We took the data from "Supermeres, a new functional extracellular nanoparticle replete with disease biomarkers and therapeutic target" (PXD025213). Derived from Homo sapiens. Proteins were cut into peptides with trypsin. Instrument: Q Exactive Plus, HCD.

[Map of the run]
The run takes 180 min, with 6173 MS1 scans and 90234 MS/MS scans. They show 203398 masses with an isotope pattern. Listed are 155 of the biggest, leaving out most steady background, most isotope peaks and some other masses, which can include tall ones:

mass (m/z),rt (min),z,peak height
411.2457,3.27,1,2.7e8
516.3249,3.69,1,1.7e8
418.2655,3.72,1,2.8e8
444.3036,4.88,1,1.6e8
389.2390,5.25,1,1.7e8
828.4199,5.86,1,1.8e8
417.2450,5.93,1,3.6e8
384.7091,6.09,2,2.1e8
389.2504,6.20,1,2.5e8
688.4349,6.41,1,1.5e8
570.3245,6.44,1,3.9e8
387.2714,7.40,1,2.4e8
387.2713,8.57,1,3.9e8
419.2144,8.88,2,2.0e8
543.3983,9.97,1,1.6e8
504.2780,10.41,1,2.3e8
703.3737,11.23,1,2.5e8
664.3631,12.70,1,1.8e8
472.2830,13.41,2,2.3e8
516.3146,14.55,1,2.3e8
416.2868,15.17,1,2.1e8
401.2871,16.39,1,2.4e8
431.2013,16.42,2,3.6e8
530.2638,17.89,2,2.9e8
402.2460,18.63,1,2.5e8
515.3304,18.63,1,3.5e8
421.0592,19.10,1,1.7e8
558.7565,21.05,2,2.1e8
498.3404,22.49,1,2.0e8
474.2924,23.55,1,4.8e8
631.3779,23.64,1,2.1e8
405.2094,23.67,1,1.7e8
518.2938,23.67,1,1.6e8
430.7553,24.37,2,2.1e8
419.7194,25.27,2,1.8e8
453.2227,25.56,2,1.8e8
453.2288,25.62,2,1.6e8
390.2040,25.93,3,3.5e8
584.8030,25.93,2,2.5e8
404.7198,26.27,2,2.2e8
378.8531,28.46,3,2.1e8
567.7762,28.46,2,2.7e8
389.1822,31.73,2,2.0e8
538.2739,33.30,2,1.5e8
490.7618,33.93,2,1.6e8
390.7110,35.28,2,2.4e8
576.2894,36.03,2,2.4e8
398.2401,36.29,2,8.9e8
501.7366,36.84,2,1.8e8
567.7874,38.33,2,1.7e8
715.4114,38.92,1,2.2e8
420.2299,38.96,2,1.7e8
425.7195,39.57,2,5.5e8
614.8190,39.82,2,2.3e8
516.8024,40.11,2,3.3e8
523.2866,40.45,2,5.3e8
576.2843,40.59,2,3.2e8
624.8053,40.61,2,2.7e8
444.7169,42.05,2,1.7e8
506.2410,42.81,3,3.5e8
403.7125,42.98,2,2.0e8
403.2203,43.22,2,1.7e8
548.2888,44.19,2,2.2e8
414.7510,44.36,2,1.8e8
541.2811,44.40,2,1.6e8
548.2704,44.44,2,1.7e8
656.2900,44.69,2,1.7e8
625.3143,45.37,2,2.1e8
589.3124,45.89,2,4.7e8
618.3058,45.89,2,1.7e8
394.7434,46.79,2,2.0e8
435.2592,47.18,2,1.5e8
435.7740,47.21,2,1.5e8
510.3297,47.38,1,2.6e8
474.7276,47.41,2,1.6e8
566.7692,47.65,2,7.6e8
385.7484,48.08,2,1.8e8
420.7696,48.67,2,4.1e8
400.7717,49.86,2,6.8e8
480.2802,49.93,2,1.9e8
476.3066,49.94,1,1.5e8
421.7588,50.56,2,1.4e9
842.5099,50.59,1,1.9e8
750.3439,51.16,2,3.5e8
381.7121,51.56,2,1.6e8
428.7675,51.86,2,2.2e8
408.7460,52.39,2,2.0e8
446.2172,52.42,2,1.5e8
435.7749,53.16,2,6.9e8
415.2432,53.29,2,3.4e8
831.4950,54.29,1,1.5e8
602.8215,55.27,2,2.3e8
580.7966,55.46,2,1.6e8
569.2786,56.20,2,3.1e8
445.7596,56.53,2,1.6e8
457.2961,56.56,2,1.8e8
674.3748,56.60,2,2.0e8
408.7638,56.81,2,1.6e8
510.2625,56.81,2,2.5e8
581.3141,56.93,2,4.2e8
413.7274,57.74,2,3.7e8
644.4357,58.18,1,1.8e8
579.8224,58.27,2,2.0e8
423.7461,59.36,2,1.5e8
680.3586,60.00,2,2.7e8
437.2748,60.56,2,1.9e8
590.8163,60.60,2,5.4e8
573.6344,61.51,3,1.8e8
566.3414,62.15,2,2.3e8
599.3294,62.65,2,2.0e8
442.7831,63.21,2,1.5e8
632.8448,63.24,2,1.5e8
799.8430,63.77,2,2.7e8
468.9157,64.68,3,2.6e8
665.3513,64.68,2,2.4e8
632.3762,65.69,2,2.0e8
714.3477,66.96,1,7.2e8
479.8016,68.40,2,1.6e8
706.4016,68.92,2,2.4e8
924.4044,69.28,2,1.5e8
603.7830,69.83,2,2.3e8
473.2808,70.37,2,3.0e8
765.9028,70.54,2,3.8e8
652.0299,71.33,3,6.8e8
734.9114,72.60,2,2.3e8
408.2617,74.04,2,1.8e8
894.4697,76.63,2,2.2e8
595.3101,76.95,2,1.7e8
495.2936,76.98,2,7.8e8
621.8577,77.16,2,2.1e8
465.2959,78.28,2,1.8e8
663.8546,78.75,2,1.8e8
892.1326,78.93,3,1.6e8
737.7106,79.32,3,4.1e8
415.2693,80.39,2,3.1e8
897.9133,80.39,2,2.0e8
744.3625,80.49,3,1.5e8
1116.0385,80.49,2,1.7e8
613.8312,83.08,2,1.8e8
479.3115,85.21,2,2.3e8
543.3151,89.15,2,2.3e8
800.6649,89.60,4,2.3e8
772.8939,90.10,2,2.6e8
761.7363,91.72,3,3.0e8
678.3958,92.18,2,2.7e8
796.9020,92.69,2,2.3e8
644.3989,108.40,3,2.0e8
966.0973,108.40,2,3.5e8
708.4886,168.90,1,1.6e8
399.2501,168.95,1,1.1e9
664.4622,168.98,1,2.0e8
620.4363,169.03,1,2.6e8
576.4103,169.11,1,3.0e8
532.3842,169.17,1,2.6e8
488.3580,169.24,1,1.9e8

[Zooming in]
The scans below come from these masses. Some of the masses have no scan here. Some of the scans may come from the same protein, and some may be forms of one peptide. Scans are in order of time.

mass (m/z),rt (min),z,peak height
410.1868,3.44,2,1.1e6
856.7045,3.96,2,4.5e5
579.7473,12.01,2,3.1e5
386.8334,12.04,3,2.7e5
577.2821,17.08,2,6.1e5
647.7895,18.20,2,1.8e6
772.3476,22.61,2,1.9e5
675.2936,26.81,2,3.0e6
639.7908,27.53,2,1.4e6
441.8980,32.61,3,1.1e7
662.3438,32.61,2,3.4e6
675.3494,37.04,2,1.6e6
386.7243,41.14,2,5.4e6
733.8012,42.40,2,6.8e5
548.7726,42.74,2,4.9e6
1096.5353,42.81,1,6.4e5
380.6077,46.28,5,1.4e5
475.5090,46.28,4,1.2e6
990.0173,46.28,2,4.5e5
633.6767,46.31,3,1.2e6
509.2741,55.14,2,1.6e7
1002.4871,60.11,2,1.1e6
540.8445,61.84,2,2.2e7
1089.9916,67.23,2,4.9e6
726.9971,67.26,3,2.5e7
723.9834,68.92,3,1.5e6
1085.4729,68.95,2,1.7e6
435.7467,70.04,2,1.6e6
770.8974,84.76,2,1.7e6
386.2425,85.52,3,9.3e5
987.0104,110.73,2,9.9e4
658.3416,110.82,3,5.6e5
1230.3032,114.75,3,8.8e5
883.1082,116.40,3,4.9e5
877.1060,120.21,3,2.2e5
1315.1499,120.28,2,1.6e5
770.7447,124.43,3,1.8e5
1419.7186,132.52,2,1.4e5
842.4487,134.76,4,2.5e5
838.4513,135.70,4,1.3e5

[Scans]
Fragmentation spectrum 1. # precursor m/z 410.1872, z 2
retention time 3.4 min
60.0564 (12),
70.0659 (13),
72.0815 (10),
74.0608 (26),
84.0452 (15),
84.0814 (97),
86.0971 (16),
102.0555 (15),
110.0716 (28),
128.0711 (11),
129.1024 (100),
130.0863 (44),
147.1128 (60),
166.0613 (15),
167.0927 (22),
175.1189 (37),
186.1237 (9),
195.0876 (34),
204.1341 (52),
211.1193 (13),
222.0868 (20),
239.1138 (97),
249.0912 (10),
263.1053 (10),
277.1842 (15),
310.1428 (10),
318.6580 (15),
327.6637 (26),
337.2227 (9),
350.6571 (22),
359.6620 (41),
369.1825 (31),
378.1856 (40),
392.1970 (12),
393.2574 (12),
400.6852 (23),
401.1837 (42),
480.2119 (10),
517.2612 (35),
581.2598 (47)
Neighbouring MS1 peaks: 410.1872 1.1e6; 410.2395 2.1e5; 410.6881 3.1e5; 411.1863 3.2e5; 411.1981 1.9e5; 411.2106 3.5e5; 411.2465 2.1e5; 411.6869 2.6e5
Assigned peaks:
74.0608 a1
84.0452 Imm-E-H2O
84.0814 Imm-K-NH3
102.0555 Imm-E
110.0716 Imm-H
129.1024 y1-H2O
130.0863 y1-NH3
147.1128 y1
186.1237 y2-H2O
204.1341 y2
211.1193 a2
239.1138 b2
249.0912 internal TM[Oxidation]
327.6637 y6-CH4SO++
350.6571 y6-H2O++
359.6620 y6++
378.1856 precursor-CH4SO++
401.1837 precursor-H2O++
480.2119 y4
517.2612 y5-CH4SO
581.2598 y5
Shortlist:
* THTM[Oxidation]EGK - 99%
Source protein: Kinesin-1 heavy chain (KIF5B, P33176) (or a close relative)

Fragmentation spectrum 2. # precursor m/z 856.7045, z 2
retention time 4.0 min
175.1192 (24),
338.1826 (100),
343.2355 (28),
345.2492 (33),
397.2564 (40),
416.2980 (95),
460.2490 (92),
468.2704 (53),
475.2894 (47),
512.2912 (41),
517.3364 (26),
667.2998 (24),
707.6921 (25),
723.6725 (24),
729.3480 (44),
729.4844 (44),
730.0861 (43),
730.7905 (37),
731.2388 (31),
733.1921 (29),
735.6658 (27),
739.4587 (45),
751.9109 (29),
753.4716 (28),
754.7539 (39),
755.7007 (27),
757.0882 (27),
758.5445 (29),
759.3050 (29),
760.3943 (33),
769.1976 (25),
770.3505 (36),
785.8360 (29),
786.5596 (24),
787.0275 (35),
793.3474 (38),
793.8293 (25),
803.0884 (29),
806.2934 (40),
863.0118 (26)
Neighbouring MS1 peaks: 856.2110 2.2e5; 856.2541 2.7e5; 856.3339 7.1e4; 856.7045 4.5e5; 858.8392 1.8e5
Assigned peaks: no assignments
Shortlist: unidentified

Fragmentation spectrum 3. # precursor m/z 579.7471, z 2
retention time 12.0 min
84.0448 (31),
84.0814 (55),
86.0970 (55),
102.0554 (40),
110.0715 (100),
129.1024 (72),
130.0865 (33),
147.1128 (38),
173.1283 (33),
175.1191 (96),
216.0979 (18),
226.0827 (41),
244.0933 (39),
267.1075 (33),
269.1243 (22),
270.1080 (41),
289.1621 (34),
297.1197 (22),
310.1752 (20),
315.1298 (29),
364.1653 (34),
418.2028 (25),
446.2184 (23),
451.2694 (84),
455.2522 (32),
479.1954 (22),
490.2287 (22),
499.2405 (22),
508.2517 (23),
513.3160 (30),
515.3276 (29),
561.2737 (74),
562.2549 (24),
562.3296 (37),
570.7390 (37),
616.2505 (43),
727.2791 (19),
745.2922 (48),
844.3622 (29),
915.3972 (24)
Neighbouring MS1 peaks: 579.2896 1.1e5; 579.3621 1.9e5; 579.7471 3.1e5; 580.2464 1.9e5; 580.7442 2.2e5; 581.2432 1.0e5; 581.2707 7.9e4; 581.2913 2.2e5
Assigned peaks:
84.0448 Imm-E-H2O
84.0814 Imm-K-NH3
102.0554 a1
110.0715 Imm-H
129.1024 y1-H2O
130.0865 y1-NH3
147.1128 y1
216.0979 a2
226.0827 b2-H2O
244.0933 b2
267.1075 internal EH
297.1197 b3-H2O
315.1298 b3
364.1653 y3
479.1954 y4
570.7390 precursor-H2O++
616.2505 y5
727.2791 y6-H2O
745.2922 y6
844.3622 y7
915.3972 y8
Shortlist:
* ENAVEHDC[Carbamidomethyl]GK - 99%
Source protein: Semaphorin-5A (SEMA5A, Q13591)

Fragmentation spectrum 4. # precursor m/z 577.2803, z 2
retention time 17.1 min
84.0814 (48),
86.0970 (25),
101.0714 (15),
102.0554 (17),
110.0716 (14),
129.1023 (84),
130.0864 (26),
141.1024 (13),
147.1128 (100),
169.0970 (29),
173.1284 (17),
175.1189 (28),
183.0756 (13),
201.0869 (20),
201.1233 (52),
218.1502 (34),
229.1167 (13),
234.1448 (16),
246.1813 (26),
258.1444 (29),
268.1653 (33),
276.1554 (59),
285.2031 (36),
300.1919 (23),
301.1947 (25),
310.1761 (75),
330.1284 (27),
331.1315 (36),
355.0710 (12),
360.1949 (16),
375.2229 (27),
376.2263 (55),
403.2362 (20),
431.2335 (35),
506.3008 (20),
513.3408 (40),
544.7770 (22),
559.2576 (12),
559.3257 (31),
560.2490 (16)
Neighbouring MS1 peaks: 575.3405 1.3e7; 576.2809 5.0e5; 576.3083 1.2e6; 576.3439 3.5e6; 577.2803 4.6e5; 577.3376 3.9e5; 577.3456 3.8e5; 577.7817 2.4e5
Assigned peaks:
84.0814 Imm-K-NH3
86.0970 Imm-L/I
102.0554 Imm-E
129.1023 y1-H2O
130.0864 y1-NH3
147.1128 y1
201.1233 y2-NH3
218.1502 y2
285.2031 b2
Shortlist:
* RKC[Trioxidation]EEEIAK - 35%
Source protein: Kinesin-1 heavy chain (KIF5B, P33176), if the peptide is right

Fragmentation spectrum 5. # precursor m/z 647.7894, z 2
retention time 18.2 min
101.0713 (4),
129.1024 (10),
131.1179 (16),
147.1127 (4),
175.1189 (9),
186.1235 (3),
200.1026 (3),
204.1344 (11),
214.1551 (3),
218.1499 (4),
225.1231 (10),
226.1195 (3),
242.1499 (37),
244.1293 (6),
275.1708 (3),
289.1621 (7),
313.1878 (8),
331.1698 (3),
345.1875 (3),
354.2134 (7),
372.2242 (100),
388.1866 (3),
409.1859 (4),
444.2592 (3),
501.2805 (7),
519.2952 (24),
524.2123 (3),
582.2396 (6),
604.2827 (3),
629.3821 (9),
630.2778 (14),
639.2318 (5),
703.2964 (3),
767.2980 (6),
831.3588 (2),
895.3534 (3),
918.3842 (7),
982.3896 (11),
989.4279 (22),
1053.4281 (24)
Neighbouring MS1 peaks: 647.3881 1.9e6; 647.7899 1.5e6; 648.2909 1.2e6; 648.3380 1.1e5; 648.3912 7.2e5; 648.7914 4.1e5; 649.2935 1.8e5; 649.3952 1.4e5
Assigned peaks:
101.0713 Imm-Q
175.1189 y1
214.1551 a2
225.1231 b2-NH3
242.1499 b2
313.1878 b3
345.1875 y3-CH4SO
409.1859 y3
524.2123 y4
582.2396 y10-H2O++
703.2964 y6-CH4SO
767.2980 y6
831.3588 y7-CH4SO
895.3534 y7
918.3842 y8-CH4SO
982.3896 y8
989.4279 y9-CH4SO
1053.4281 y9
Shortlist:
* IQASQQDDSM[Oxidation]R - 99%
Source protein: Lipolysis-stimulated lipoprotein receptor (LSR, Q86X29)

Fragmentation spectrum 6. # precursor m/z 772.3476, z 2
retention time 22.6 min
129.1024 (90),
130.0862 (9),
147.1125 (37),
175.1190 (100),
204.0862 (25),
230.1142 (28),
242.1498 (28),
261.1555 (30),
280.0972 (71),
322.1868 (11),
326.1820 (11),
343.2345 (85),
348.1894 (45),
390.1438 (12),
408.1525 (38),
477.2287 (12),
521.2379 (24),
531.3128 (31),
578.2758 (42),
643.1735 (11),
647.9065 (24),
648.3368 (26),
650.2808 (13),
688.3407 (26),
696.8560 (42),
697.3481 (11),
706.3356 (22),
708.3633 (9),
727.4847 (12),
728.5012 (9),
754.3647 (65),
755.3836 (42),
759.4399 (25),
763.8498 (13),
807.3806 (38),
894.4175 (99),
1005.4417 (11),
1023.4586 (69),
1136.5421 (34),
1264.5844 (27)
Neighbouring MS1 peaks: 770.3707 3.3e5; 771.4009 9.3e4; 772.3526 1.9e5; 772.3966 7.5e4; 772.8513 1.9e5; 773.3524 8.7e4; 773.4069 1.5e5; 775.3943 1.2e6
Assigned peaks:
129.1024 y1-H2O
130.0862 y1-NH3
147.1125 y1
230.1142 internal TQ
242.1498 internal QL
261.1555 y2
280.0972 b2
348.1894 y3
390.1438 b3-H2O
408.1525 b3
477.2287 y4
521.2379 b4
578.2758 y5
650.2808 b5
688.3407 y12-NH3++
696.8560 y12++
706.3356 y6
807.3806 y7
894.4175 y8
1005.4417 y9-H2O
1023.4586 y9
1136.5421 y10
1264.5844 y11
Shortlist:
* C[Trioxidation]KQLESTQTESNK - 90%
Source protein: Kinesin-1 heavy chain (KIF5B, P33176)

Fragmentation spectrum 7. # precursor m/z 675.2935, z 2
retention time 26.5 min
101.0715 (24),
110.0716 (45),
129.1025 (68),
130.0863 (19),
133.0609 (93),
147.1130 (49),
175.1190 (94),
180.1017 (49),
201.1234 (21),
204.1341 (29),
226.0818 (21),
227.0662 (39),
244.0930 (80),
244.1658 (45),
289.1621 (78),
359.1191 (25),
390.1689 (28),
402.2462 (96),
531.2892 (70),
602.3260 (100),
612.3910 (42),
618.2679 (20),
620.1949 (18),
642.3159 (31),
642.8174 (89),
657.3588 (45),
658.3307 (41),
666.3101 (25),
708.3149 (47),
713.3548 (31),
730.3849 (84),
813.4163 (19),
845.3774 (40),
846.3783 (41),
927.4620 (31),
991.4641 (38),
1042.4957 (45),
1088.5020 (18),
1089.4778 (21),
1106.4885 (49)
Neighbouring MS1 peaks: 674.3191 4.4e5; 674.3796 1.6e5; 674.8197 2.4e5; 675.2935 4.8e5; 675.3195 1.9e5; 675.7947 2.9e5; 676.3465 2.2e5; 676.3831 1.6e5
Assigned peaks:
101.0715 Imm-Q
175.1190 y1
226.0818 b2-H2O
227.0662 b2-NH3
244.0930 b2
289.1621 y2
359.1191 b3
402.2462 y3
531.2892 y4
602.3260 y5
620.1949 b5
713.3548 y6-NH3
730.3849 y6
813.4163 y7-CH4SO
927.4620 y8-CH4SO
991.4641 y8
1042.4957 y9-CH4SO
1106.4885 y9
Shortlist:
* DQDNM[Oxidation]QAELNR - 99%
Source protein: Kinesin-1 heavy chain (KIF5B, P33176)

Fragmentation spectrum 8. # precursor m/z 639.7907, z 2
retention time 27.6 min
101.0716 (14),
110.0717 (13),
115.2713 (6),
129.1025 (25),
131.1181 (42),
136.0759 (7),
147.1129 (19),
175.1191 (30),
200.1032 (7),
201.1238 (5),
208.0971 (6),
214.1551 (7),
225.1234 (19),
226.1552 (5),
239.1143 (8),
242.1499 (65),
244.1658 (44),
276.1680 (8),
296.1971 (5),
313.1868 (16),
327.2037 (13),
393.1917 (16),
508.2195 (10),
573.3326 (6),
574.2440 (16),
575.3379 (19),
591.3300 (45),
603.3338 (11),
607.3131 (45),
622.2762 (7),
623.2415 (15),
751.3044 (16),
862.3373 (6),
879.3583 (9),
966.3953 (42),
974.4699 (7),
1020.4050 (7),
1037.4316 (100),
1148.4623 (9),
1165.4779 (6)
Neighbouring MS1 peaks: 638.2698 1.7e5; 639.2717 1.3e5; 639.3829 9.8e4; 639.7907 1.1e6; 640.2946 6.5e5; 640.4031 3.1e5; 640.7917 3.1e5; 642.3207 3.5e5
Relative to scan 5, this peptide measures about 16.00 Da lighter. Recurring here: that scan's b2, b3 and y1. Moved by the same mass: scan 5's y3 to 393.1917, y4 to 508.2195, y6 to 751.3044, y7 to 879.3583, y8 to 966.3953.
Assigned peaks:
101.0716 Imm-Q
175.1191 y1
200.1032 internal QA
214.1551 a2
225.1234 b2-NH3
242.1499 b2
313.1868 b3
393.1917 y3
508.2195 y4
574.2440 y10-H2O++
623.2415 y5
751.3044 y6
862.3373 y7-NH3
879.3583 y7
966.3953 y8
1020.4050 y9-NH3
1037.4316 y9
1148.4623 y10-NH3
Shortlist:
* IQASQQDDSMR - 99%
Source protein: Lipolysis-stimulated lipoprotein receptor (LSR, Q86X29)

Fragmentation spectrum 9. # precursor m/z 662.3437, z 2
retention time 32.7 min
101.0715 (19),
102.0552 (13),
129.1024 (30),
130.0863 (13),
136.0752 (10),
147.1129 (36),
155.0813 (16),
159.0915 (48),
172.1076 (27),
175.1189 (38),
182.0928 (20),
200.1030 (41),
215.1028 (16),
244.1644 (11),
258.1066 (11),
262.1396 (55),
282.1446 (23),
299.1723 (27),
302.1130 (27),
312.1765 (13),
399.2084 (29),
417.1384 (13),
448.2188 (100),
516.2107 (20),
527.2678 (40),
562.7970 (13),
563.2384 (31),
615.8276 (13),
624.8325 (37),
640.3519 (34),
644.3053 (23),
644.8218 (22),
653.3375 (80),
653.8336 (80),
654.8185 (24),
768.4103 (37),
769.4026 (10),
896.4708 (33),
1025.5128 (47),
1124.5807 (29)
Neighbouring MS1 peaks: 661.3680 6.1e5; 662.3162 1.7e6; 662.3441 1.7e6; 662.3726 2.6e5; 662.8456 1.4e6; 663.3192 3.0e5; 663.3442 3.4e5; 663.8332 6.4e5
Assigned peaks:
101.0715 a1
102.0552 Imm-E
172.1076 a2
175.1189 y1
182.0928 b2-H2O
200.1030 b2
258.1066 internal EQ
282.1446 b3-NH3
299.1723 b3
312.1765 y2
399.2084 y3
527.2678 y4
562.7970 y9++
640.3519 y5
653.3375 precursor-H2O++
653.8336 precursor-NH3++
768.4103 y6
896.4708 y7
1025.5128 y8
1124.5807 y9
Shortlist:
* QAVEQQIQSHR - 99%
Source protein: Kinesin-1 heavy chain (KIF5B, P33176)

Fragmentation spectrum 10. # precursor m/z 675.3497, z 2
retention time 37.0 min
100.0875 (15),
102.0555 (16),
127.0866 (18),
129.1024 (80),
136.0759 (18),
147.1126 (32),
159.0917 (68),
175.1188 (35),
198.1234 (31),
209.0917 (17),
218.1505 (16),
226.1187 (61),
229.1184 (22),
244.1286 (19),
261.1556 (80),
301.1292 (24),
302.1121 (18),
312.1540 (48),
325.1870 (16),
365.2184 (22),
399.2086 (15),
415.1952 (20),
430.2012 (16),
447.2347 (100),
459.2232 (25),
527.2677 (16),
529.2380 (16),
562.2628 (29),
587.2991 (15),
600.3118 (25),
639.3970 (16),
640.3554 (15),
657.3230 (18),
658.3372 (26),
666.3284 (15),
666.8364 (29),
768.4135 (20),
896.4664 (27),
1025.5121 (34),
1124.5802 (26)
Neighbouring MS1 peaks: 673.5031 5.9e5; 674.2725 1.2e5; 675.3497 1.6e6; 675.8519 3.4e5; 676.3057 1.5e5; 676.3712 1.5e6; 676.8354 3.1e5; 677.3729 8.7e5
Relative to scan 9, this peptide measures about 26.01 Da heavier. Shared peaks include that scan's y1, y3, y4, y5, y6, y7, y8 and y9. Shifted by that mass: scan 9's b2 to 226.1187, b3 to 325.1870.
Assigned peaks:
102.0555 Imm-E
127.0866 a1
175.1188 y1
198.1234 a2
209.0917 b2-NH3
226.1187 b2
325.1870 b3
399.2086 y3
527.2677 y4
640.3554 y5
666.8364 precursor-NH3++
768.4135 y6
896.4664 y7
1025.5121 y8
1124.5802 y9
Shortlist:
* [Delta:H(2)C(2)]-QAVEQQIQSHR - 80%
Source protein: Kinesin-1 heavy chain (KIF5B, P33176), if the peptide is right

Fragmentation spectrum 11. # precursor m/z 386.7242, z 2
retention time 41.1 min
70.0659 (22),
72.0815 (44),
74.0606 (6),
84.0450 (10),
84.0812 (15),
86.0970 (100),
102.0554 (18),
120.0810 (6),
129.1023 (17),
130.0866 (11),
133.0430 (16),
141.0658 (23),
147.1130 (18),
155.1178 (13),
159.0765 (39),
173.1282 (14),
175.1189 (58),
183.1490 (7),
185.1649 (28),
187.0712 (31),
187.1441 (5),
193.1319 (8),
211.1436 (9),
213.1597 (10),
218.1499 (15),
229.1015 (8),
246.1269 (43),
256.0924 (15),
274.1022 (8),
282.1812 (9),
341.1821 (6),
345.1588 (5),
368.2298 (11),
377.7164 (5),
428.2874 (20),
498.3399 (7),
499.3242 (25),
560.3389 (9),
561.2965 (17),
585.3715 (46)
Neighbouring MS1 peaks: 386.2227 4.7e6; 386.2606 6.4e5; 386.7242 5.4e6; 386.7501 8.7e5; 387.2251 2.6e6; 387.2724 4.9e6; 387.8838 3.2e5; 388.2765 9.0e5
Assigned peaks:
70.0659 Imm-P
84.0812 Imm-K-NH3
86.0970 Imm-L/I
129.1023 y1-H2O
130.0866 y1-NH3
141.0658 b2-H2O
147.1130 y1
159.0765 b2
218.1499 y2
282.1812 internal PLA
345.1588 b3
377.7164 precursor-H2O++
428.2874 y4
Shortlist:
* SAWPLAK - 60%
Source protein: Cyclic nucleotide-gated channel alpha-3 (CNGA3, Q16281), if the peptide is right

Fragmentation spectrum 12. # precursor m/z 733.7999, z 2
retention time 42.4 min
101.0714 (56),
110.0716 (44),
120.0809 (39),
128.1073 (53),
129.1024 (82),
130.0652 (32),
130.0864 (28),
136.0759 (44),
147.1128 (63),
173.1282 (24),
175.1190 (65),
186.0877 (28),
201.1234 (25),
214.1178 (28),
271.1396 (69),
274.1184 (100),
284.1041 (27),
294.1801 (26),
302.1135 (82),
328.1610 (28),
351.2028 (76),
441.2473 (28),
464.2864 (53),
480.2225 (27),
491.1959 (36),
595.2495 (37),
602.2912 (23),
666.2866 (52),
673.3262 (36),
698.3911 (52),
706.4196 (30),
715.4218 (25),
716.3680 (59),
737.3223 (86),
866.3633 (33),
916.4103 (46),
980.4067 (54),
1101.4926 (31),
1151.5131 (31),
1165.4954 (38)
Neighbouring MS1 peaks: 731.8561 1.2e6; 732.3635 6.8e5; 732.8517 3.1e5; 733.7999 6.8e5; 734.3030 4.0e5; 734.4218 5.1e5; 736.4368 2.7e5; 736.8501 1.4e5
Assigned peaks:
101.0714 Imm-Q
175.1190 y1
274.1184 a2
284.1041 b2-H2O
302.1135 b2
480.2225 y4
595.2495 y5
602.2912 y6-CH4SO
666.2866 y6
673.3262 y7-CH4SO
737.3223 y7
866.3633 y8
916.4103 y9-CH4SO
980.4067 y9
1101.4926 y11-CH4SO
1165.4954 y11
Shortlist:
* DWGQNEAADAM[Oxidation]SR - 99%
Source protein: DNA-directed RNA polymerase III subunit RPC1 (POLR3A, O14802)

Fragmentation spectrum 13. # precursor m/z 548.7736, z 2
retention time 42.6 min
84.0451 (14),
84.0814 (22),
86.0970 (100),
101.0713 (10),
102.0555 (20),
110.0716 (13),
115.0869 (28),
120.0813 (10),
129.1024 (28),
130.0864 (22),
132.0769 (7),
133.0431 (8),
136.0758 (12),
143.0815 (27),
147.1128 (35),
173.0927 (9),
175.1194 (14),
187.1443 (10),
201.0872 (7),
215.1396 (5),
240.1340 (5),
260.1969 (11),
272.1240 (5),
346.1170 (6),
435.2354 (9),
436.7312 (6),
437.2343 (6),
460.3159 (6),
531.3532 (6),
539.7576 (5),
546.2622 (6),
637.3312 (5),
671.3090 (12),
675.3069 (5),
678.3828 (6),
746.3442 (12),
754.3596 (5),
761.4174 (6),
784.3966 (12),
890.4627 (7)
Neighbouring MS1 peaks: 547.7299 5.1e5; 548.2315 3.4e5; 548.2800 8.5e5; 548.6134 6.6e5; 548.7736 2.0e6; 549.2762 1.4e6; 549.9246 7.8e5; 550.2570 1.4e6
Assigned peaks:
84.0451 Imm-E-H2O
84.0814 Imm-K-NH3
86.0970 Imm-L/I
102.0555 Imm-E
115.0869 a2
129.1024 y1-H2O
130.0864 y1-NH3
143.0815 b2
147.1128 y1
173.0927 internal AE-CO
201.0872 internal AE
260.1969 y2
272.1240 b3
460.3159 y4
531.3532 y5
678.3828 y6
761.4174 y7-CH4SO
890.4627 y8-CH4SO
Shortlist:
* AAEM[Oxidation]M[Oxidation]ASLLK - 99%
Source protein: Kinesin-1 heavy chain (KIF5B, P33176)

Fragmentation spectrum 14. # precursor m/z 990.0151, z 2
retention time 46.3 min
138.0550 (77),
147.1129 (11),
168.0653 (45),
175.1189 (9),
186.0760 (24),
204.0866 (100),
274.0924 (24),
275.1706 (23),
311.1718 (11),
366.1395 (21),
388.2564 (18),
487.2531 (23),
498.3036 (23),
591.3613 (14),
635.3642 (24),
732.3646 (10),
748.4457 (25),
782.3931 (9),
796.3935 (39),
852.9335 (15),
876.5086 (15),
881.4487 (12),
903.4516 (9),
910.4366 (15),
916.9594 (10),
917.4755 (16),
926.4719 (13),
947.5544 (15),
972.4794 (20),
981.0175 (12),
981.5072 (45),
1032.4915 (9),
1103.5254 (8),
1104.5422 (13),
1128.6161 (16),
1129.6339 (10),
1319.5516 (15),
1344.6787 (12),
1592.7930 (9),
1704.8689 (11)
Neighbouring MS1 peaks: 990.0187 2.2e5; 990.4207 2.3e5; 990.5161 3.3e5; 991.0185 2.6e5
Assigned peaks:
147.1129 y1
275.1706 y3
388.2564 y4
498.3036 b4
635.3642 b5
732.3646 b13++
748.4457 b6
782.3931 y15-NH3++
796.3935 b14++
852.9335 b15++
876.5086 b7
881.4487 b16++
903.4516 y17-NH3++
916.9594 b17++
947.5544 b8
981.0175 precursor-H2O++
981.5072 precursor-NH3++
1032.4915 y10
1103.5254 y11
1344.6787 y13
1704.8689 b15
Shortlist:
* REIVHIQAGQC[Carbamidomethyl]GNQIGAK - 50%
* REIVHLQAGQC[Carbamidomethyl]GNQIGAK - 50%
Source protein: Tubulin beta-4B chain (TUBB4B, P68371) (or a close relative)

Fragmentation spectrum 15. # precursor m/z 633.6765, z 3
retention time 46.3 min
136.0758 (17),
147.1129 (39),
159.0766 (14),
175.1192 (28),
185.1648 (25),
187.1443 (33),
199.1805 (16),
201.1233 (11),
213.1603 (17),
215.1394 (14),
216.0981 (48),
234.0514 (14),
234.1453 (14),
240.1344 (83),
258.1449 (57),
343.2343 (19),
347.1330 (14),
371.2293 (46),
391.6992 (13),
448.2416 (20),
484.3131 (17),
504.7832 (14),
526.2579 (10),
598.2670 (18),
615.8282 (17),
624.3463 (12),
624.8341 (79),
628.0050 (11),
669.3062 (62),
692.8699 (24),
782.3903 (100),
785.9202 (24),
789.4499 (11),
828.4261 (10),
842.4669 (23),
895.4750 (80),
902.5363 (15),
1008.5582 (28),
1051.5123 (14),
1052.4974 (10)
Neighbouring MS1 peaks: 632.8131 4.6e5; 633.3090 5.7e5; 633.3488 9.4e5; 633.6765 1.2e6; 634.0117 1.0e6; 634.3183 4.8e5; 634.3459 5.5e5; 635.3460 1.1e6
Assigned peaks:
136.0758 Imm-Y
147.1129 y1
216.0981 b2
615.8282 y10-NH3++
624.3463 y10++
628.0050 precursor-NH3+++
692.8699 y11++
785.9202 y13++
842.4669 y14++
Shortlist:
* TNLSVHEDKNRVPYVK - 90%
Source protein: Kinesin-1 heavy chain (KIF5B, P33176)

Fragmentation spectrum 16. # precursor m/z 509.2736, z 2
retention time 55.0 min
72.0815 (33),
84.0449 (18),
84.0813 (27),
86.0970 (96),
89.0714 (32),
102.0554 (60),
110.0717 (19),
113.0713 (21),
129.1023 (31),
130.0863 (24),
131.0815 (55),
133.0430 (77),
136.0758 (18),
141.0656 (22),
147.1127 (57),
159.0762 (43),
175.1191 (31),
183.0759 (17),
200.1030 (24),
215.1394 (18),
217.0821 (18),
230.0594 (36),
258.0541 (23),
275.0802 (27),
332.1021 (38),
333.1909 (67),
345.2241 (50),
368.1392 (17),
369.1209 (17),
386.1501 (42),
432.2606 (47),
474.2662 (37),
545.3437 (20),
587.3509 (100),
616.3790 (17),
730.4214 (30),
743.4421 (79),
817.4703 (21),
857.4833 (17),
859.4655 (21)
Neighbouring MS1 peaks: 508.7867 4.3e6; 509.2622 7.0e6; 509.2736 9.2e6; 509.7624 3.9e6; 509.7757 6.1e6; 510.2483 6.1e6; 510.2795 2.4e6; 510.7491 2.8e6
Assigned peaks:
72.0815 Imm-V
84.0449 Imm-E-H2O
84.0813 Imm-K-NH3
86.0970 Imm-L/I
102.0554 Imm-E
129.1023 y1-H2O
130.0863 y1-NH3
131.0815 a2
141.0656 b2-H2O
147.1127 y1
159.0762 b2
333.1909 y2
432.2606 y3
545.3437 y4
616.3790 y5
730.4214 y6
859.4655 y7
Shortlist:
* ASENAIVWK - 99%
Source protein: AP-2 complex subunit mu (AP2M1, Q96CW1)
Likely also present: C[Carbamidomethyl]NGVLEGIR (2+), giving y1 175.1191, b2 275.0802, b3 332.1021, y3 345.2241, y4 474.2662, y5 587.3509, y7 743.4421, y8 857.4833

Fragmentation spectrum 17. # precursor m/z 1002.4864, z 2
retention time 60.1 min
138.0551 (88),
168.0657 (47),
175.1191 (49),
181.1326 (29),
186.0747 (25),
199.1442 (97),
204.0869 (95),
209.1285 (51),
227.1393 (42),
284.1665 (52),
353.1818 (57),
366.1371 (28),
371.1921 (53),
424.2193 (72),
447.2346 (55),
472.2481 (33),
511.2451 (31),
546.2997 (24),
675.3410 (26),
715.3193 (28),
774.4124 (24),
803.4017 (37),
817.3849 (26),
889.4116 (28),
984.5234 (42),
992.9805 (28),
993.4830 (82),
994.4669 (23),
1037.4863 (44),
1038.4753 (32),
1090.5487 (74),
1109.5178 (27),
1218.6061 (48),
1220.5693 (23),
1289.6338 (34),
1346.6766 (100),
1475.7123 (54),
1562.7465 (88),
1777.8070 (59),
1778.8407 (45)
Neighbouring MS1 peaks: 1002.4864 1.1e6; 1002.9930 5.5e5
Assigned peaks:
199.1442 a2
209.1285 b2-H2O
227.1393 b2
284.1665 y2
353.1818 b4-H2O
371.1921 b4
424.2193 b5-H2O
447.2346 y3
511.2451 b6-H2O
546.2997 y4
675.3410 y5
715.3193 b8
803.4017 y6
817.3849 y15++
889.4116 y17++
993.4830 precursor-H2O++
1090.5487 y9
1218.6061 y10
1289.6338 y11
1346.6766 y12
1475.7123 y13
1562.7465 y14
1777.8070 y17
Shortlist:
* [Acetyl]-AIGSASEGAQSSLQEVYHK - 85%
Source protein: Proteasome subunit alpha type-5 (PSMA5, P28066)

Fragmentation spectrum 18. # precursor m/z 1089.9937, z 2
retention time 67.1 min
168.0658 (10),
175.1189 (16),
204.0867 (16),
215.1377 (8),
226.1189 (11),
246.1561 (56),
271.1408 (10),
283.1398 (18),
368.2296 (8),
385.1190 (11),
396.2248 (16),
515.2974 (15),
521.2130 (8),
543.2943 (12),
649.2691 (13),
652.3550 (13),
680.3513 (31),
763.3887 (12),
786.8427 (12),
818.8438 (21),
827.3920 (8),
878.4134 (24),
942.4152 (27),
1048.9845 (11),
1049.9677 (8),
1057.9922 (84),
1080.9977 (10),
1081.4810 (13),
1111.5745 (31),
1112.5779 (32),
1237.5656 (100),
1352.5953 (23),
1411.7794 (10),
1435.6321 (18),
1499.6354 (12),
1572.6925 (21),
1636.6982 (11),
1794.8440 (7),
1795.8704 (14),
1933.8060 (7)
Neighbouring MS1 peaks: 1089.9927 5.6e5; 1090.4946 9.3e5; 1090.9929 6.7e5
Assigned peaks:
175.1189 y1
226.1189 internal PQ
246.1561 y2
283.1398 b3
368.2296 a4
396.2248 b4
515.2974 a5
521.2130 y4
543.2943 b5
649.2691 y5
652.3550 a6
680.3513 b6
763.3887 b7-CH4SO
786.8427 y14-CH4SO++
818.8438 y14++
827.3920 b7
878.4134 b8-CH4SO
942.4152 b8
1057.9922 precursor-CH4SO++
1080.9977 precursor-H2O++
1081.4810 precursor-NH3++
1237.5656 y11
1352.5953 y12
1435.6321 y13-CH4SO
1499.6354 y13
1572.6925 y14-CH4SO
1636.6982 y14
1933.8060 b17
Shortlist:
* GPQLFHM[Oxidation]DPSGTFVQC[Carbamidomethyl]DAR - 99%
Source protein: Proteasome subunit alpha type-5 (PSMA5, P28066)

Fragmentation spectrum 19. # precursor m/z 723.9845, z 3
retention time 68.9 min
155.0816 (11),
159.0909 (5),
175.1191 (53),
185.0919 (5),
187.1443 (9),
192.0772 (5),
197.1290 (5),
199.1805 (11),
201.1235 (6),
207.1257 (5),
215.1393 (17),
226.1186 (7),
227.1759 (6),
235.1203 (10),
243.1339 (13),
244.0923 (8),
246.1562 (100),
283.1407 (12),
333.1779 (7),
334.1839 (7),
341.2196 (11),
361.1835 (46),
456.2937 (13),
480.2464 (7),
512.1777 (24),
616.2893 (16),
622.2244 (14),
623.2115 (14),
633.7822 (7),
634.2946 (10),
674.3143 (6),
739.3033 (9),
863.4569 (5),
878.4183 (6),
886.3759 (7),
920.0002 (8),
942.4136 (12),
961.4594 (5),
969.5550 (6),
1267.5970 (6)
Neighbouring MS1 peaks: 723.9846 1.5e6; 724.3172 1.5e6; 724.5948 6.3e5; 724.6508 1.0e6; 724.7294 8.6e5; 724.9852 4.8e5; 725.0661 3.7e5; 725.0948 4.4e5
Against scan 18, the neutral mass is about 9.04 Da lighter. Shared peaks include scan 18's b3, b8, y1 and y2. Moved by the same mass: scan 18's y4 to 512.1777.
Assigned peaks:
155.0816 b2
175.1191 y1
185.0919 internal PS
226.1186 internal PQ
246.1562 y2
283.1407 b3
361.1835 y3
512.1777 y4
622.2244 y5-H2O
623.2115 y5-NH3
633.7822 b12-H2O++
739.3033 y6
878.4183 b8-CH4SO
886.3759 y7
942.4136 b8
Shortlist:
* GPQLFHM[Oxidation]DPSGTFVQC[Trioxidation]DAR - 90%
Source protein: Proteasome subunit alpha type-5 (PSMA5, P28066)

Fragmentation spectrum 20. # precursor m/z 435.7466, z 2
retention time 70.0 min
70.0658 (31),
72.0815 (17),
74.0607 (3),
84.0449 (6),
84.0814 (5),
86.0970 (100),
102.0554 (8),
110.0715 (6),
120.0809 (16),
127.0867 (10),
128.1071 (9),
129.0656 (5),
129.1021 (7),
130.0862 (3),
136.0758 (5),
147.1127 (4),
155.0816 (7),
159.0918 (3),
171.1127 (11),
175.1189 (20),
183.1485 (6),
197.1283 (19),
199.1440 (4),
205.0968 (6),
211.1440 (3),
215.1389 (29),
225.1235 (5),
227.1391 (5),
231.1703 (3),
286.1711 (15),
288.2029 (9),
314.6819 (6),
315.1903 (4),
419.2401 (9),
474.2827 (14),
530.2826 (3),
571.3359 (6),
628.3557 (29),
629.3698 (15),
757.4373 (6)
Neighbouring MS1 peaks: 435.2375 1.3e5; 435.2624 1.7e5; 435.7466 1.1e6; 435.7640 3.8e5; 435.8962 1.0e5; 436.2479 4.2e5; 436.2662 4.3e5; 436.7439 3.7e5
Assigned peaks:
70.0658 Imm-P
84.0449 Imm-E-H2O
86.0970 Imm-L/I
102.0554 a1
127.0867 internal GP-CO
155.0816 internal GP
159.0918 Imm-W
171.1127 internal IG
175.1189 y1
215.1389 a2
225.1235 b2-H2O
286.1711 y4++
288.2029 y2
314.6819 y5++
474.2827 y3
571.3359 y4
628.3557 y5
Shortlist:
* EIGPWLR - 98%
Source protein: Semaphorin-5A (SEMA5A, Q13591)

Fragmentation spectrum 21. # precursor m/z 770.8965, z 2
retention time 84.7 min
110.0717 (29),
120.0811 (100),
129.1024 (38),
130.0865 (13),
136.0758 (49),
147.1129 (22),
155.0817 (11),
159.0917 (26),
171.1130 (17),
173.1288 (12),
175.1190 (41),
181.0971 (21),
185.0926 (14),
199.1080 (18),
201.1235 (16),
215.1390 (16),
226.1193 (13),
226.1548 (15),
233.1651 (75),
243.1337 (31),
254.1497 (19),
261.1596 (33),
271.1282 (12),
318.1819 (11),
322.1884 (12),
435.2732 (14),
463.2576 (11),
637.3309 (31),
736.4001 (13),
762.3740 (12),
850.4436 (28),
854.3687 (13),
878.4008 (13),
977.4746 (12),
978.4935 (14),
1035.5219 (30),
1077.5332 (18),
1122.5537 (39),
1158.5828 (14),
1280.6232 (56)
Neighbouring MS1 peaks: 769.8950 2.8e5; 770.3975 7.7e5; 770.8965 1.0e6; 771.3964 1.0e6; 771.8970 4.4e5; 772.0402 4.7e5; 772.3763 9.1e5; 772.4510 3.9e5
Assigned peaks:
120.0811 Imm-F
171.1130 internal LG
175.1190 y1
233.1651 a2
261.1596 b2
318.1819 b3
322.1884 y2
435.2732 y3
637.3309 y5
736.4001 y6
762.3740 precursor-NH3++
850.4436 y7
978.4935 y8
1035.5219 y9
1122.5537 y10
1280.6232 y12
Shortlist:
* FLGTSGQNVSDIFR - 99%
Source protein: DNA polymerase delta subunit 2 (POLD2, P49005)

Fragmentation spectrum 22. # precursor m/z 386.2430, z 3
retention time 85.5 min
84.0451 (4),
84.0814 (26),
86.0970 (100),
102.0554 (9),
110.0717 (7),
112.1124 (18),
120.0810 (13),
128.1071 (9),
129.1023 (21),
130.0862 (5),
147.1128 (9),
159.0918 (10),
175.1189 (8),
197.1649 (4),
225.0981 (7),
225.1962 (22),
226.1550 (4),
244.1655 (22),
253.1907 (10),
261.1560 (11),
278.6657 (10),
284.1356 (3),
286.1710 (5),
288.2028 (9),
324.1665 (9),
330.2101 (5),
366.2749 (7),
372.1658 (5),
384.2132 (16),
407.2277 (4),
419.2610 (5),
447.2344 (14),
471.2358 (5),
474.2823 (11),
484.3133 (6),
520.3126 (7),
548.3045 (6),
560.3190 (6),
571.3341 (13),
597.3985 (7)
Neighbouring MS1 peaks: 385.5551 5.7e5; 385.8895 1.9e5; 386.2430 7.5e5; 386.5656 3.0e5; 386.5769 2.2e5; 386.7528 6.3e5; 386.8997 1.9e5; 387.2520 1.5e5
Assigned peaks:
84.0451 Imm-E-H2O
84.0814 Imm-K-NH3
86.0970 Imm-L/I
102.0554 Imm-E
129.1023 y1-H2O
130.0862 y1-NH3
147.1128 y1
159.0918 Imm-W
261.1560 y2
447.2344 y3
484.3133 b4
560.3190 y4
597.3985 b5
Shortlist:
* KLLELLWNK - 99%
Source protein: COP9 signalosome complex subunit 5 (COPS5, Q92905)
Likely also present: VSHFLPWIR (3+), giving y1 175.1189, y2 288.2028, b3 324.1665, b4 471.2358, y3 474.2823, y4 571.3341

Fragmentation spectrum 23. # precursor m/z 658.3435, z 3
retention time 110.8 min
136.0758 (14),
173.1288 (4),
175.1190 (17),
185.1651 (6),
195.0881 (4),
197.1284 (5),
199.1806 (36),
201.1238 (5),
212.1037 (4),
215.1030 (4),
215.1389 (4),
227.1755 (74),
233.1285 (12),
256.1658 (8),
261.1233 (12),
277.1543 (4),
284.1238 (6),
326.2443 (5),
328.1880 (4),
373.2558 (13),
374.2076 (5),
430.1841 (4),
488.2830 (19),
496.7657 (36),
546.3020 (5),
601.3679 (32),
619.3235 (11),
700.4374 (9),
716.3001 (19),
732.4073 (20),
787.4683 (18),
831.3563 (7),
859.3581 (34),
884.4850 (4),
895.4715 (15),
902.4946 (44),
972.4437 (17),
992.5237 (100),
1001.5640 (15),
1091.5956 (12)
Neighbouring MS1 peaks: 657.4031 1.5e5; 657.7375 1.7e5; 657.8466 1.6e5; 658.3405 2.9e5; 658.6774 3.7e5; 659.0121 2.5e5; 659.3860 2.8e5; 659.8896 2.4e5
Assigned peaks:
136.0758 Imm-Y
175.1190 y1
195.0881 b2
328.1880 internal AE[Methyl]L
373.2558 y3
430.1841 b8++
488.2830 y4
601.3679 y5
700.4374 y6
716.3001 b7
787.4683 y7
859.3581 b8
884.4850 y8-H2O
902.4946 y8
972.4437 b9
1001.5640 y9
Shortlist:
* GHYTEGAE[Methyl]LVDSVLDVVR - 85%
Source protein: Tubulin beta-4B chain (TUBB4B, P68371) (or a close relative)

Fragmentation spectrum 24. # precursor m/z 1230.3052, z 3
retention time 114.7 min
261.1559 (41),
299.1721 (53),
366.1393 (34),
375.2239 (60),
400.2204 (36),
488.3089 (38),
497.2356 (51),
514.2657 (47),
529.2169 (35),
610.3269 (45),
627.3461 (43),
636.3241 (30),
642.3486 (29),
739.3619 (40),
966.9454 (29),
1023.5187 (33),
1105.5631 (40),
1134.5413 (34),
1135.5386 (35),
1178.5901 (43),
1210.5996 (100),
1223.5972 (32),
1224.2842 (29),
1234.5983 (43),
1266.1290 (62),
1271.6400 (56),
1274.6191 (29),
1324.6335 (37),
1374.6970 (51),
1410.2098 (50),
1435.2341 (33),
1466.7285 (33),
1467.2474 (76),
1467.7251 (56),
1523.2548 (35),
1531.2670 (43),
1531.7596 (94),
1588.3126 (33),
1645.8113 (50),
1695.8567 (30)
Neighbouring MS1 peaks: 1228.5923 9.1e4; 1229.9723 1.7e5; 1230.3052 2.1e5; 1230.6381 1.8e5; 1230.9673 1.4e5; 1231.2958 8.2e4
Assigned peaks:
299.1721 b3
375.2239 y3
400.2204 b4
488.3089 y4
497.2356 b5-NH3
514.2657 b5
610.3269 b6-NH3
627.3461 b6
739.3619 b7-NH3
1178.5901 y20-CH4SO++
1210.5996 y20++
1224.2842 precursor-NH3+++
1266.1290 y21-NH3++
1274.6191 y21++
1374.6970 y23++
1410.2098 y24++
1466.7285 y25++
1531.2670 y26++
1531.7596 y26++ isotope
Shortlist:
* LNATNIELATVQPGQNFHM[Oxidation]FTKEELEEVIKDI selected as M+1 - 90%
Source protein: Proteasome subunit alpha type-5 (PSMA5, P28066)

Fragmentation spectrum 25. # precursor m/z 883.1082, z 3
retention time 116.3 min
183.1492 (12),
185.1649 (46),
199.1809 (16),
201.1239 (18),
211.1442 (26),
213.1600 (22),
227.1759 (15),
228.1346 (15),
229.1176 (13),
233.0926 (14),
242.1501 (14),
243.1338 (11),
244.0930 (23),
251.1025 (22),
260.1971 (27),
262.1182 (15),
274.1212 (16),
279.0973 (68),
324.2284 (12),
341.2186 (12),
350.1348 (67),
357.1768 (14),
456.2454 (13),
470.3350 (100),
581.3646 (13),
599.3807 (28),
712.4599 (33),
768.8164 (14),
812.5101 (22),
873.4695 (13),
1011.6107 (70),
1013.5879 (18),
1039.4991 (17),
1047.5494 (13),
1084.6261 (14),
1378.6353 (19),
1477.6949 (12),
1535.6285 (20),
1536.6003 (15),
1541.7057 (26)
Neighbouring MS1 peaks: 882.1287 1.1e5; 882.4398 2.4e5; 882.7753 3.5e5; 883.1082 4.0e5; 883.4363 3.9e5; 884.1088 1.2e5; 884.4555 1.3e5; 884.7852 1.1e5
Assigned peaks:
185.1649 a2
213.1600 b2
260.1971 y2
341.2186 b3
456.2454 b4
1378.6353 y11
1477.6949 y12-CH4SO
1541.7057 y12
Shortlist:
* IVQDIFNYIYSM[Oxidation]DENLEFHIK - 90%
Source protein: Kinesin-1 heavy chain (KIF5B, P33176)

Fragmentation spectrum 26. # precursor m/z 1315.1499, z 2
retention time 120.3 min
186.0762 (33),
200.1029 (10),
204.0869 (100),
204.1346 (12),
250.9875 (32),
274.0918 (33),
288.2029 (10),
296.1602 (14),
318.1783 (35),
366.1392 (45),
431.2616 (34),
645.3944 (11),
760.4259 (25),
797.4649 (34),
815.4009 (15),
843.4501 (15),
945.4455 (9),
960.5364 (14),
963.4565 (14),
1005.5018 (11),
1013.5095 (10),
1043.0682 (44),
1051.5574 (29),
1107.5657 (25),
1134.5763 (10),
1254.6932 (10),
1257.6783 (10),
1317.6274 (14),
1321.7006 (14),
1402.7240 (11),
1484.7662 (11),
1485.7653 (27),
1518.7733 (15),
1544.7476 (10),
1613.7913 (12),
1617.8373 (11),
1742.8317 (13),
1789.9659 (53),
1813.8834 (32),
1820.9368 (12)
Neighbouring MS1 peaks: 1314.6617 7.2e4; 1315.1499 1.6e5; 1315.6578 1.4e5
Assigned peaks:
200.1029 b2
204.1346 y2
318.1783 y3
431.2616 y4
645.3944 y6
760.4259 y7
815.4009 b8
960.5364 y9
1107.5657 y10
1321.7006 y12
1484.7662 y13
1485.7653 y13 isotope
1613.7913 y14
1742.8317 y15
1813.8834 y16
1820.9368 y17-CH4SO
Shortlist:
* AQNSTELAAEEYTLM[Oxidation]SIDTIINGK selected as M+1 - 98%
Source protein: Glutamate--cysteine ligase catalytic subunit (GCLC, P48506)

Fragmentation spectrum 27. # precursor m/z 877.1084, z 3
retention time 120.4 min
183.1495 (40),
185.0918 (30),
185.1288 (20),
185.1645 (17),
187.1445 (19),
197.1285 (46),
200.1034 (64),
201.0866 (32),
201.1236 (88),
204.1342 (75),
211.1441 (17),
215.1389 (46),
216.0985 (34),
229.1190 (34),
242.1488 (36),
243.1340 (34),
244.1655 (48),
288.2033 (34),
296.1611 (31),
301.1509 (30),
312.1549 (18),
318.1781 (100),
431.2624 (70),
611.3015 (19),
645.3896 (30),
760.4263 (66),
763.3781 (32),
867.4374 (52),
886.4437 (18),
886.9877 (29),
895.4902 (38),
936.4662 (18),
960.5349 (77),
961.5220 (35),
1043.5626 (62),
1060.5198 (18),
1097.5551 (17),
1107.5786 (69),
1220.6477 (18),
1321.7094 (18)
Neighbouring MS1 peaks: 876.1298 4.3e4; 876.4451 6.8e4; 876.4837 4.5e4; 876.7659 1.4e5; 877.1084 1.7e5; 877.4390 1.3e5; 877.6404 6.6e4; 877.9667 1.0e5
Assigned peaks:
185.1288 internal LA
187.1445 internal TL-CO
197.1285 internal TL-H2O
200.1034 b2
201.0866 internal AE
201.1236 internal SI
204.1342 y2
215.1389 internal TL
229.1190 internal ID
243.1340 internal EL
301.1509 y3-NH3
318.1781 y3
431.2624 y4
645.3896 y6
760.4263 y7
886.4437 b9
960.5349 y9
1107.5786 y10
1220.6477 y11
1321.7094 y12
Shortlist:
* AQNSTELAAEEYTLM[Oxidation]SIDTIINGK selected as M+1 - 85%
Source protein: Glutamate--cysteine ligase catalytic subunit (GCLC, P48506)

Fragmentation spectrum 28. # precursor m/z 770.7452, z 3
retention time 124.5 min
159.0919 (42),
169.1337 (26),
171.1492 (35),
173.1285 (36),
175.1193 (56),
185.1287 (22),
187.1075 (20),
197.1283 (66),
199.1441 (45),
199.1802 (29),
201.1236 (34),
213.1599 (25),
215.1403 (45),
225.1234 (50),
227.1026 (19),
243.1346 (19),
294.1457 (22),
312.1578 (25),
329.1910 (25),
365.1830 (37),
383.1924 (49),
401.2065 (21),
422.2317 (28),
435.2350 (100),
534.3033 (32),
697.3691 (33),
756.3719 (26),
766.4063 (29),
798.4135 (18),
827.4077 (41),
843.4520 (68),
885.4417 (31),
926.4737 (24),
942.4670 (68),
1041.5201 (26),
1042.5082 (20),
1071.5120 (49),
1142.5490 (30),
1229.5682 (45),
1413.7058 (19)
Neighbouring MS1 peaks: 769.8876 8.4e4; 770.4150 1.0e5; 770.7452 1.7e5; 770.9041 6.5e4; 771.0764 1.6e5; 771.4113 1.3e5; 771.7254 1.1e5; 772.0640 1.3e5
Assigned peaks:
169.1337 internal VP-CO
173.1285 internal LS-CO
175.1193 y1
185.1287 internal AL
197.1283 internal VP
201.1236 internal LS
213.1599 internal VI
215.1403 a2
225.1234 b2-H2O
243.1346 b2
312.1578 b3-H2O
383.1924 b4-H2O
401.2065 b4
435.2350 y3
534.3033 y4
697.3691 y5
766.4063 b8-H2O
798.4135 y6
885.4417 y7
942.4670 y8
1071.5120 y9
1142.5490 y10
1413.7058 y13
Shortlist:
* [Acetyl]-SLSALGNVISALAEGSTYVPYR - 90%
Source protein: Kinesin-1 heavy chain (KIF5B, P33176)

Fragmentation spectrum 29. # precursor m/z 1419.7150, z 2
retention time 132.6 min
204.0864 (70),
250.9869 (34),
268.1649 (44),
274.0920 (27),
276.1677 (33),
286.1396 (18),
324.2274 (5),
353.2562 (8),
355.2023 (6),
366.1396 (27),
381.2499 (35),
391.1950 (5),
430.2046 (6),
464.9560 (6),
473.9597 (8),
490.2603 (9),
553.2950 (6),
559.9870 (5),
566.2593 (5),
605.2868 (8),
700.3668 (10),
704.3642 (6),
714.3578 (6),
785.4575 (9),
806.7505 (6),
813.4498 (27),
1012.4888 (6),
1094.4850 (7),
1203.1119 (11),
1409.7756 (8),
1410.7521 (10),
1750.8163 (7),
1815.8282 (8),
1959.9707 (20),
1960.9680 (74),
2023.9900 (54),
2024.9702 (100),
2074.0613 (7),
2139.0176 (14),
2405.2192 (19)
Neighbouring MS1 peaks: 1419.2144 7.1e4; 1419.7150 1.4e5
Assigned peaks:
268.1649 internal PGL
276.1677 y2
286.1396 b3
324.2274 internal LIP
381.2499 internal PGLI
391.1950 y3
490.2603 y4
605.2868 y5
700.3668 b7
704.3642 y6
785.4575 a8
813.4498 b8
1012.4888 y17++
1094.4850 y9
1959.9707 y17-CH4SO
1960.9680 y17-CH4SO isotope
2023.9900 y17
Shortlist:
* EGVFPGLIPILNSYLENM[Oxidation]EVDVDTR selected as M+2 - 55%
* EGVFPGLIPILN[Deamidated]SYLENM[Oxidation]EVDVDTR selected as M+1 - 30%
Source protein: Glutamate--cysteine ligase catalytic subunit (GCLC, P48506)

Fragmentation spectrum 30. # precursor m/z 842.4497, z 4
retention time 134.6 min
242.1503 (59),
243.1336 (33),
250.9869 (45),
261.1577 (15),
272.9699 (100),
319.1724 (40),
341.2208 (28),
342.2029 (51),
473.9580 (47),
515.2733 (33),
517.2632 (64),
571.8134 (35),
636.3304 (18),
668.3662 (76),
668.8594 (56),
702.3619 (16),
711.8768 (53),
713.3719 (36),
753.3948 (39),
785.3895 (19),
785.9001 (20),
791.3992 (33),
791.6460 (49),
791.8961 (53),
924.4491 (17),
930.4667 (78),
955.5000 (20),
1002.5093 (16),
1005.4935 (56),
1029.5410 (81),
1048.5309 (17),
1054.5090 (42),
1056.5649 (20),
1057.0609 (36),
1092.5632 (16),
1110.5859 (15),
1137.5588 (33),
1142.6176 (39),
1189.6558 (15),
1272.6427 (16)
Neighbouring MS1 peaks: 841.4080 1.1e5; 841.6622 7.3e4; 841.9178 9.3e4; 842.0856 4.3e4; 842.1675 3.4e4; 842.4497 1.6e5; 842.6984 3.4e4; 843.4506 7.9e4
Assigned peaks:
319.1724 y3
341.2208 internal NLL
342.2029 internal VLE
515.2733 b8++
571.8134 b9++
636.3304 b10++
668.3662 y13++
702.3619 b5
711.8768 y14++
713.3719 y7
753.3948 y15-CH4SO++
785.3895 y15++
930.4667 b7
955.5000 y18++
1029.5410 b8
1048.5309 y20++
1110.5859 y11
1142.6176 b9
Shortlist:
* [Acetyl]-RNELFLDVLESVNLLM[Oxidation]SPQGQVLSAHVSGR - 25%
Source protein: AP-2 complex subunit mu (AP2M1, Q96CW1), if the peptide is right

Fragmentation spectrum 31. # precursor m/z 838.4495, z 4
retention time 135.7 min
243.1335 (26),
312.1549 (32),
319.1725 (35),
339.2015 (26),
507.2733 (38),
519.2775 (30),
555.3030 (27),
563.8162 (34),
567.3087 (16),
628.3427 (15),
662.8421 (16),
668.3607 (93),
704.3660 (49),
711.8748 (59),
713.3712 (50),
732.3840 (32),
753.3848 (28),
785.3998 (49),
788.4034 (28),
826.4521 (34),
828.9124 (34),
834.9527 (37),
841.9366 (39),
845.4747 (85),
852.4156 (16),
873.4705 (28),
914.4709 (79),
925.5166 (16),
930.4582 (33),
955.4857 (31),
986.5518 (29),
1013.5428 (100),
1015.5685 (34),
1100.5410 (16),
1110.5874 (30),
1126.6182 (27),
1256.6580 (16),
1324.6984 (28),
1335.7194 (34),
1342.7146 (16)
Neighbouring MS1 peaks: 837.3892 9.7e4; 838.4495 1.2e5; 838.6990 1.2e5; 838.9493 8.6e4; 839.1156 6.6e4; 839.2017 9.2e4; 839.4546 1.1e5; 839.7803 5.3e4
Assigned peaks: no assignments
Shortlist: no confident match

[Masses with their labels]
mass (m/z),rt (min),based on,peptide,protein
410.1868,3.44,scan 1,THTM[Oxidation]EGK,KIF5B (or a close relative)
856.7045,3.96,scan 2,unknown,-
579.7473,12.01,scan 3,ENAVEHDC[Carbamidomethyl]GK,SEMA5A
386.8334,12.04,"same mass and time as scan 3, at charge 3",ENAVEHDC[Carbamidomethyl]GK,SEMA5A
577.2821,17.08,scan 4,RKC[Trioxidation]EEEIAK (only a guess),"KIF5B, if the peptide is right"
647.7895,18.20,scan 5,IQASQQDDSM[Oxidation]R,LSR
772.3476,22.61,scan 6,C[Trioxidation]KQLESTQTESNK,KIF5B
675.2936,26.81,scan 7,DQDNM[Oxidation]QAELNR,KIF5B
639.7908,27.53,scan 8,IQASQQDDSMR,LSR
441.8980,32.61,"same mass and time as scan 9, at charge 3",QAVEQQIQSHR,KIF5B
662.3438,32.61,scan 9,QAVEQQIQSHR,KIF5B
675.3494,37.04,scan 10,[Delta:H(2)C(2)]-QAVEQQIQSHR (uncertain),"KIF5B, if the peptide is right"
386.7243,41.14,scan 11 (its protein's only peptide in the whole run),SAWPLAK (uncertain),"CNGA3, if the peptide is right (rests on one peptide)"
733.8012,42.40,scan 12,DWGQNEAADAM[Oxidation]SR,POLR3A
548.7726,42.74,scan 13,AAEM[Oxidation]M[Oxidation]ASLLK,KIF5B
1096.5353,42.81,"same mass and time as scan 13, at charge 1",AAEM[Oxidation]M[Oxidation]ASLLK,KIF5B
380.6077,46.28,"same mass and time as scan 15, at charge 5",TNLSVHEDKNRVPYVK,KIF5B
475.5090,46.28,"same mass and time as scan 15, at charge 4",TNLSVHEDKNRVPYVK,KIF5B
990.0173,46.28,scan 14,REIVHIQAGQC[Carbamidomethyl]GNQIGAK (I or L uncertain),TUBB4B (or a close relative)
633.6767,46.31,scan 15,TNLSVHEDKNRVPYVK,KIF5B
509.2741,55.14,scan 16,ASENAIVWK,AP2M1
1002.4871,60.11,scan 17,[Acetyl]-AIGSASEGAQSSLQEVYHK,PSMA5
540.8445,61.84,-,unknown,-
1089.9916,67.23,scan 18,GPQLFHM[Oxidation]DPSGTFVQC[Carbamidomethyl]DAR,PSMA5
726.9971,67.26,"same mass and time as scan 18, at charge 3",GPQLFHM[Oxidation]DPSGTFVQC[Carbamidomethyl]DAR,PSMA5
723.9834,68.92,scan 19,GPQLFHM[Oxidation]DPSGTFVQC[Trioxidation]DAR,PSMA5
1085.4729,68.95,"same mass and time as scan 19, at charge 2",GPQLFHM[Oxidation]DPSGTFVQC[Trioxidation]DAR,PSMA5
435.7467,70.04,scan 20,EIGPWLR,SEMA5A
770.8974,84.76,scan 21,FLGTSGQNVSDIFR,POLD2
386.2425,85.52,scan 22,KLLELLWNK,COPS5
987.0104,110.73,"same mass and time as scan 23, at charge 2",GHYTEGAE[Methyl]LVDSVLDVVR,TUBB4B (or a close relative)
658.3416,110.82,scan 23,GHYTEGAE[Methyl]LVDSVLDVVR,TUBB4B (or a close relative)
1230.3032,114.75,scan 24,LNATNIELATVQPGQNFHM[Oxidation]FTKEELEEVIKDI selected as M+1,PSMA5
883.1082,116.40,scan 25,IVQDIFNYIYSM[Oxidation]DENLEFHIK,KIF5B
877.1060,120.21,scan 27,AQNSTELAAEEYTLM[Oxidation]SIDTIINGK selected as M+1,GCLC
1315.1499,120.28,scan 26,AQNSTELAAEEYTLM[Oxidation]SIDTIINGK selected as M+1,GCLC
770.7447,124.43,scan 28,[Acetyl]-SLSALGNVISALAEGSTYVPYR,KIF5B
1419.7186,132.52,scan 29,EGVFPGLIPILNSYLENM[Oxidation]EVDVDTR selected as M+2 (uncertain),GCLC
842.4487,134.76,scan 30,[Acetyl]-RNELFLDVLESVNLLM[Oxidation]SPQGQVLSAHVSGR (only a guess),"AP2M1, if the peptide is right"
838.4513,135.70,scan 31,unknown,-

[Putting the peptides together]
- Scans 1, 6, 7, 9, 13, 15, 25 and 28: 8 peptides of Kinesin-1 heavy chain (KIF5B, P33176). These scans cover residues 92-98, 111-131, 151-166, 257-278, 466-476, 551-560, 608-620 and 699-709 of its 963 residues. 1 of the peptides could also come from a close relative. Scans 4 and 10 may belong here too.
- Scans 3 and 20: 2 peptides of Semaphorin-5A (SEMA5A, Q13591). These scans cover residues 42-48 and 235-244 of its 1074 residues.
- Scans 14 and 23: 2 peptides of Tubulin beta-4B chain (TUBB4B, P68371). These scans cover residues 2-19 and 104-121 of its 445 residues. Each could also come from a close relative.
- Scans 17, 18, 19 and 24: 3 peptides of Proteasome subunit alpha type-5 (PSMA5, P28066). These scans cover residues 150-187 and 210-241 of its 241 residues.
- Scans 26, 27 and 29: 2 peptides of Glutamate--cysteine ligase catalytic subunit (GCLC, P48506). These scans cover residues 504-552 of its 637 residues.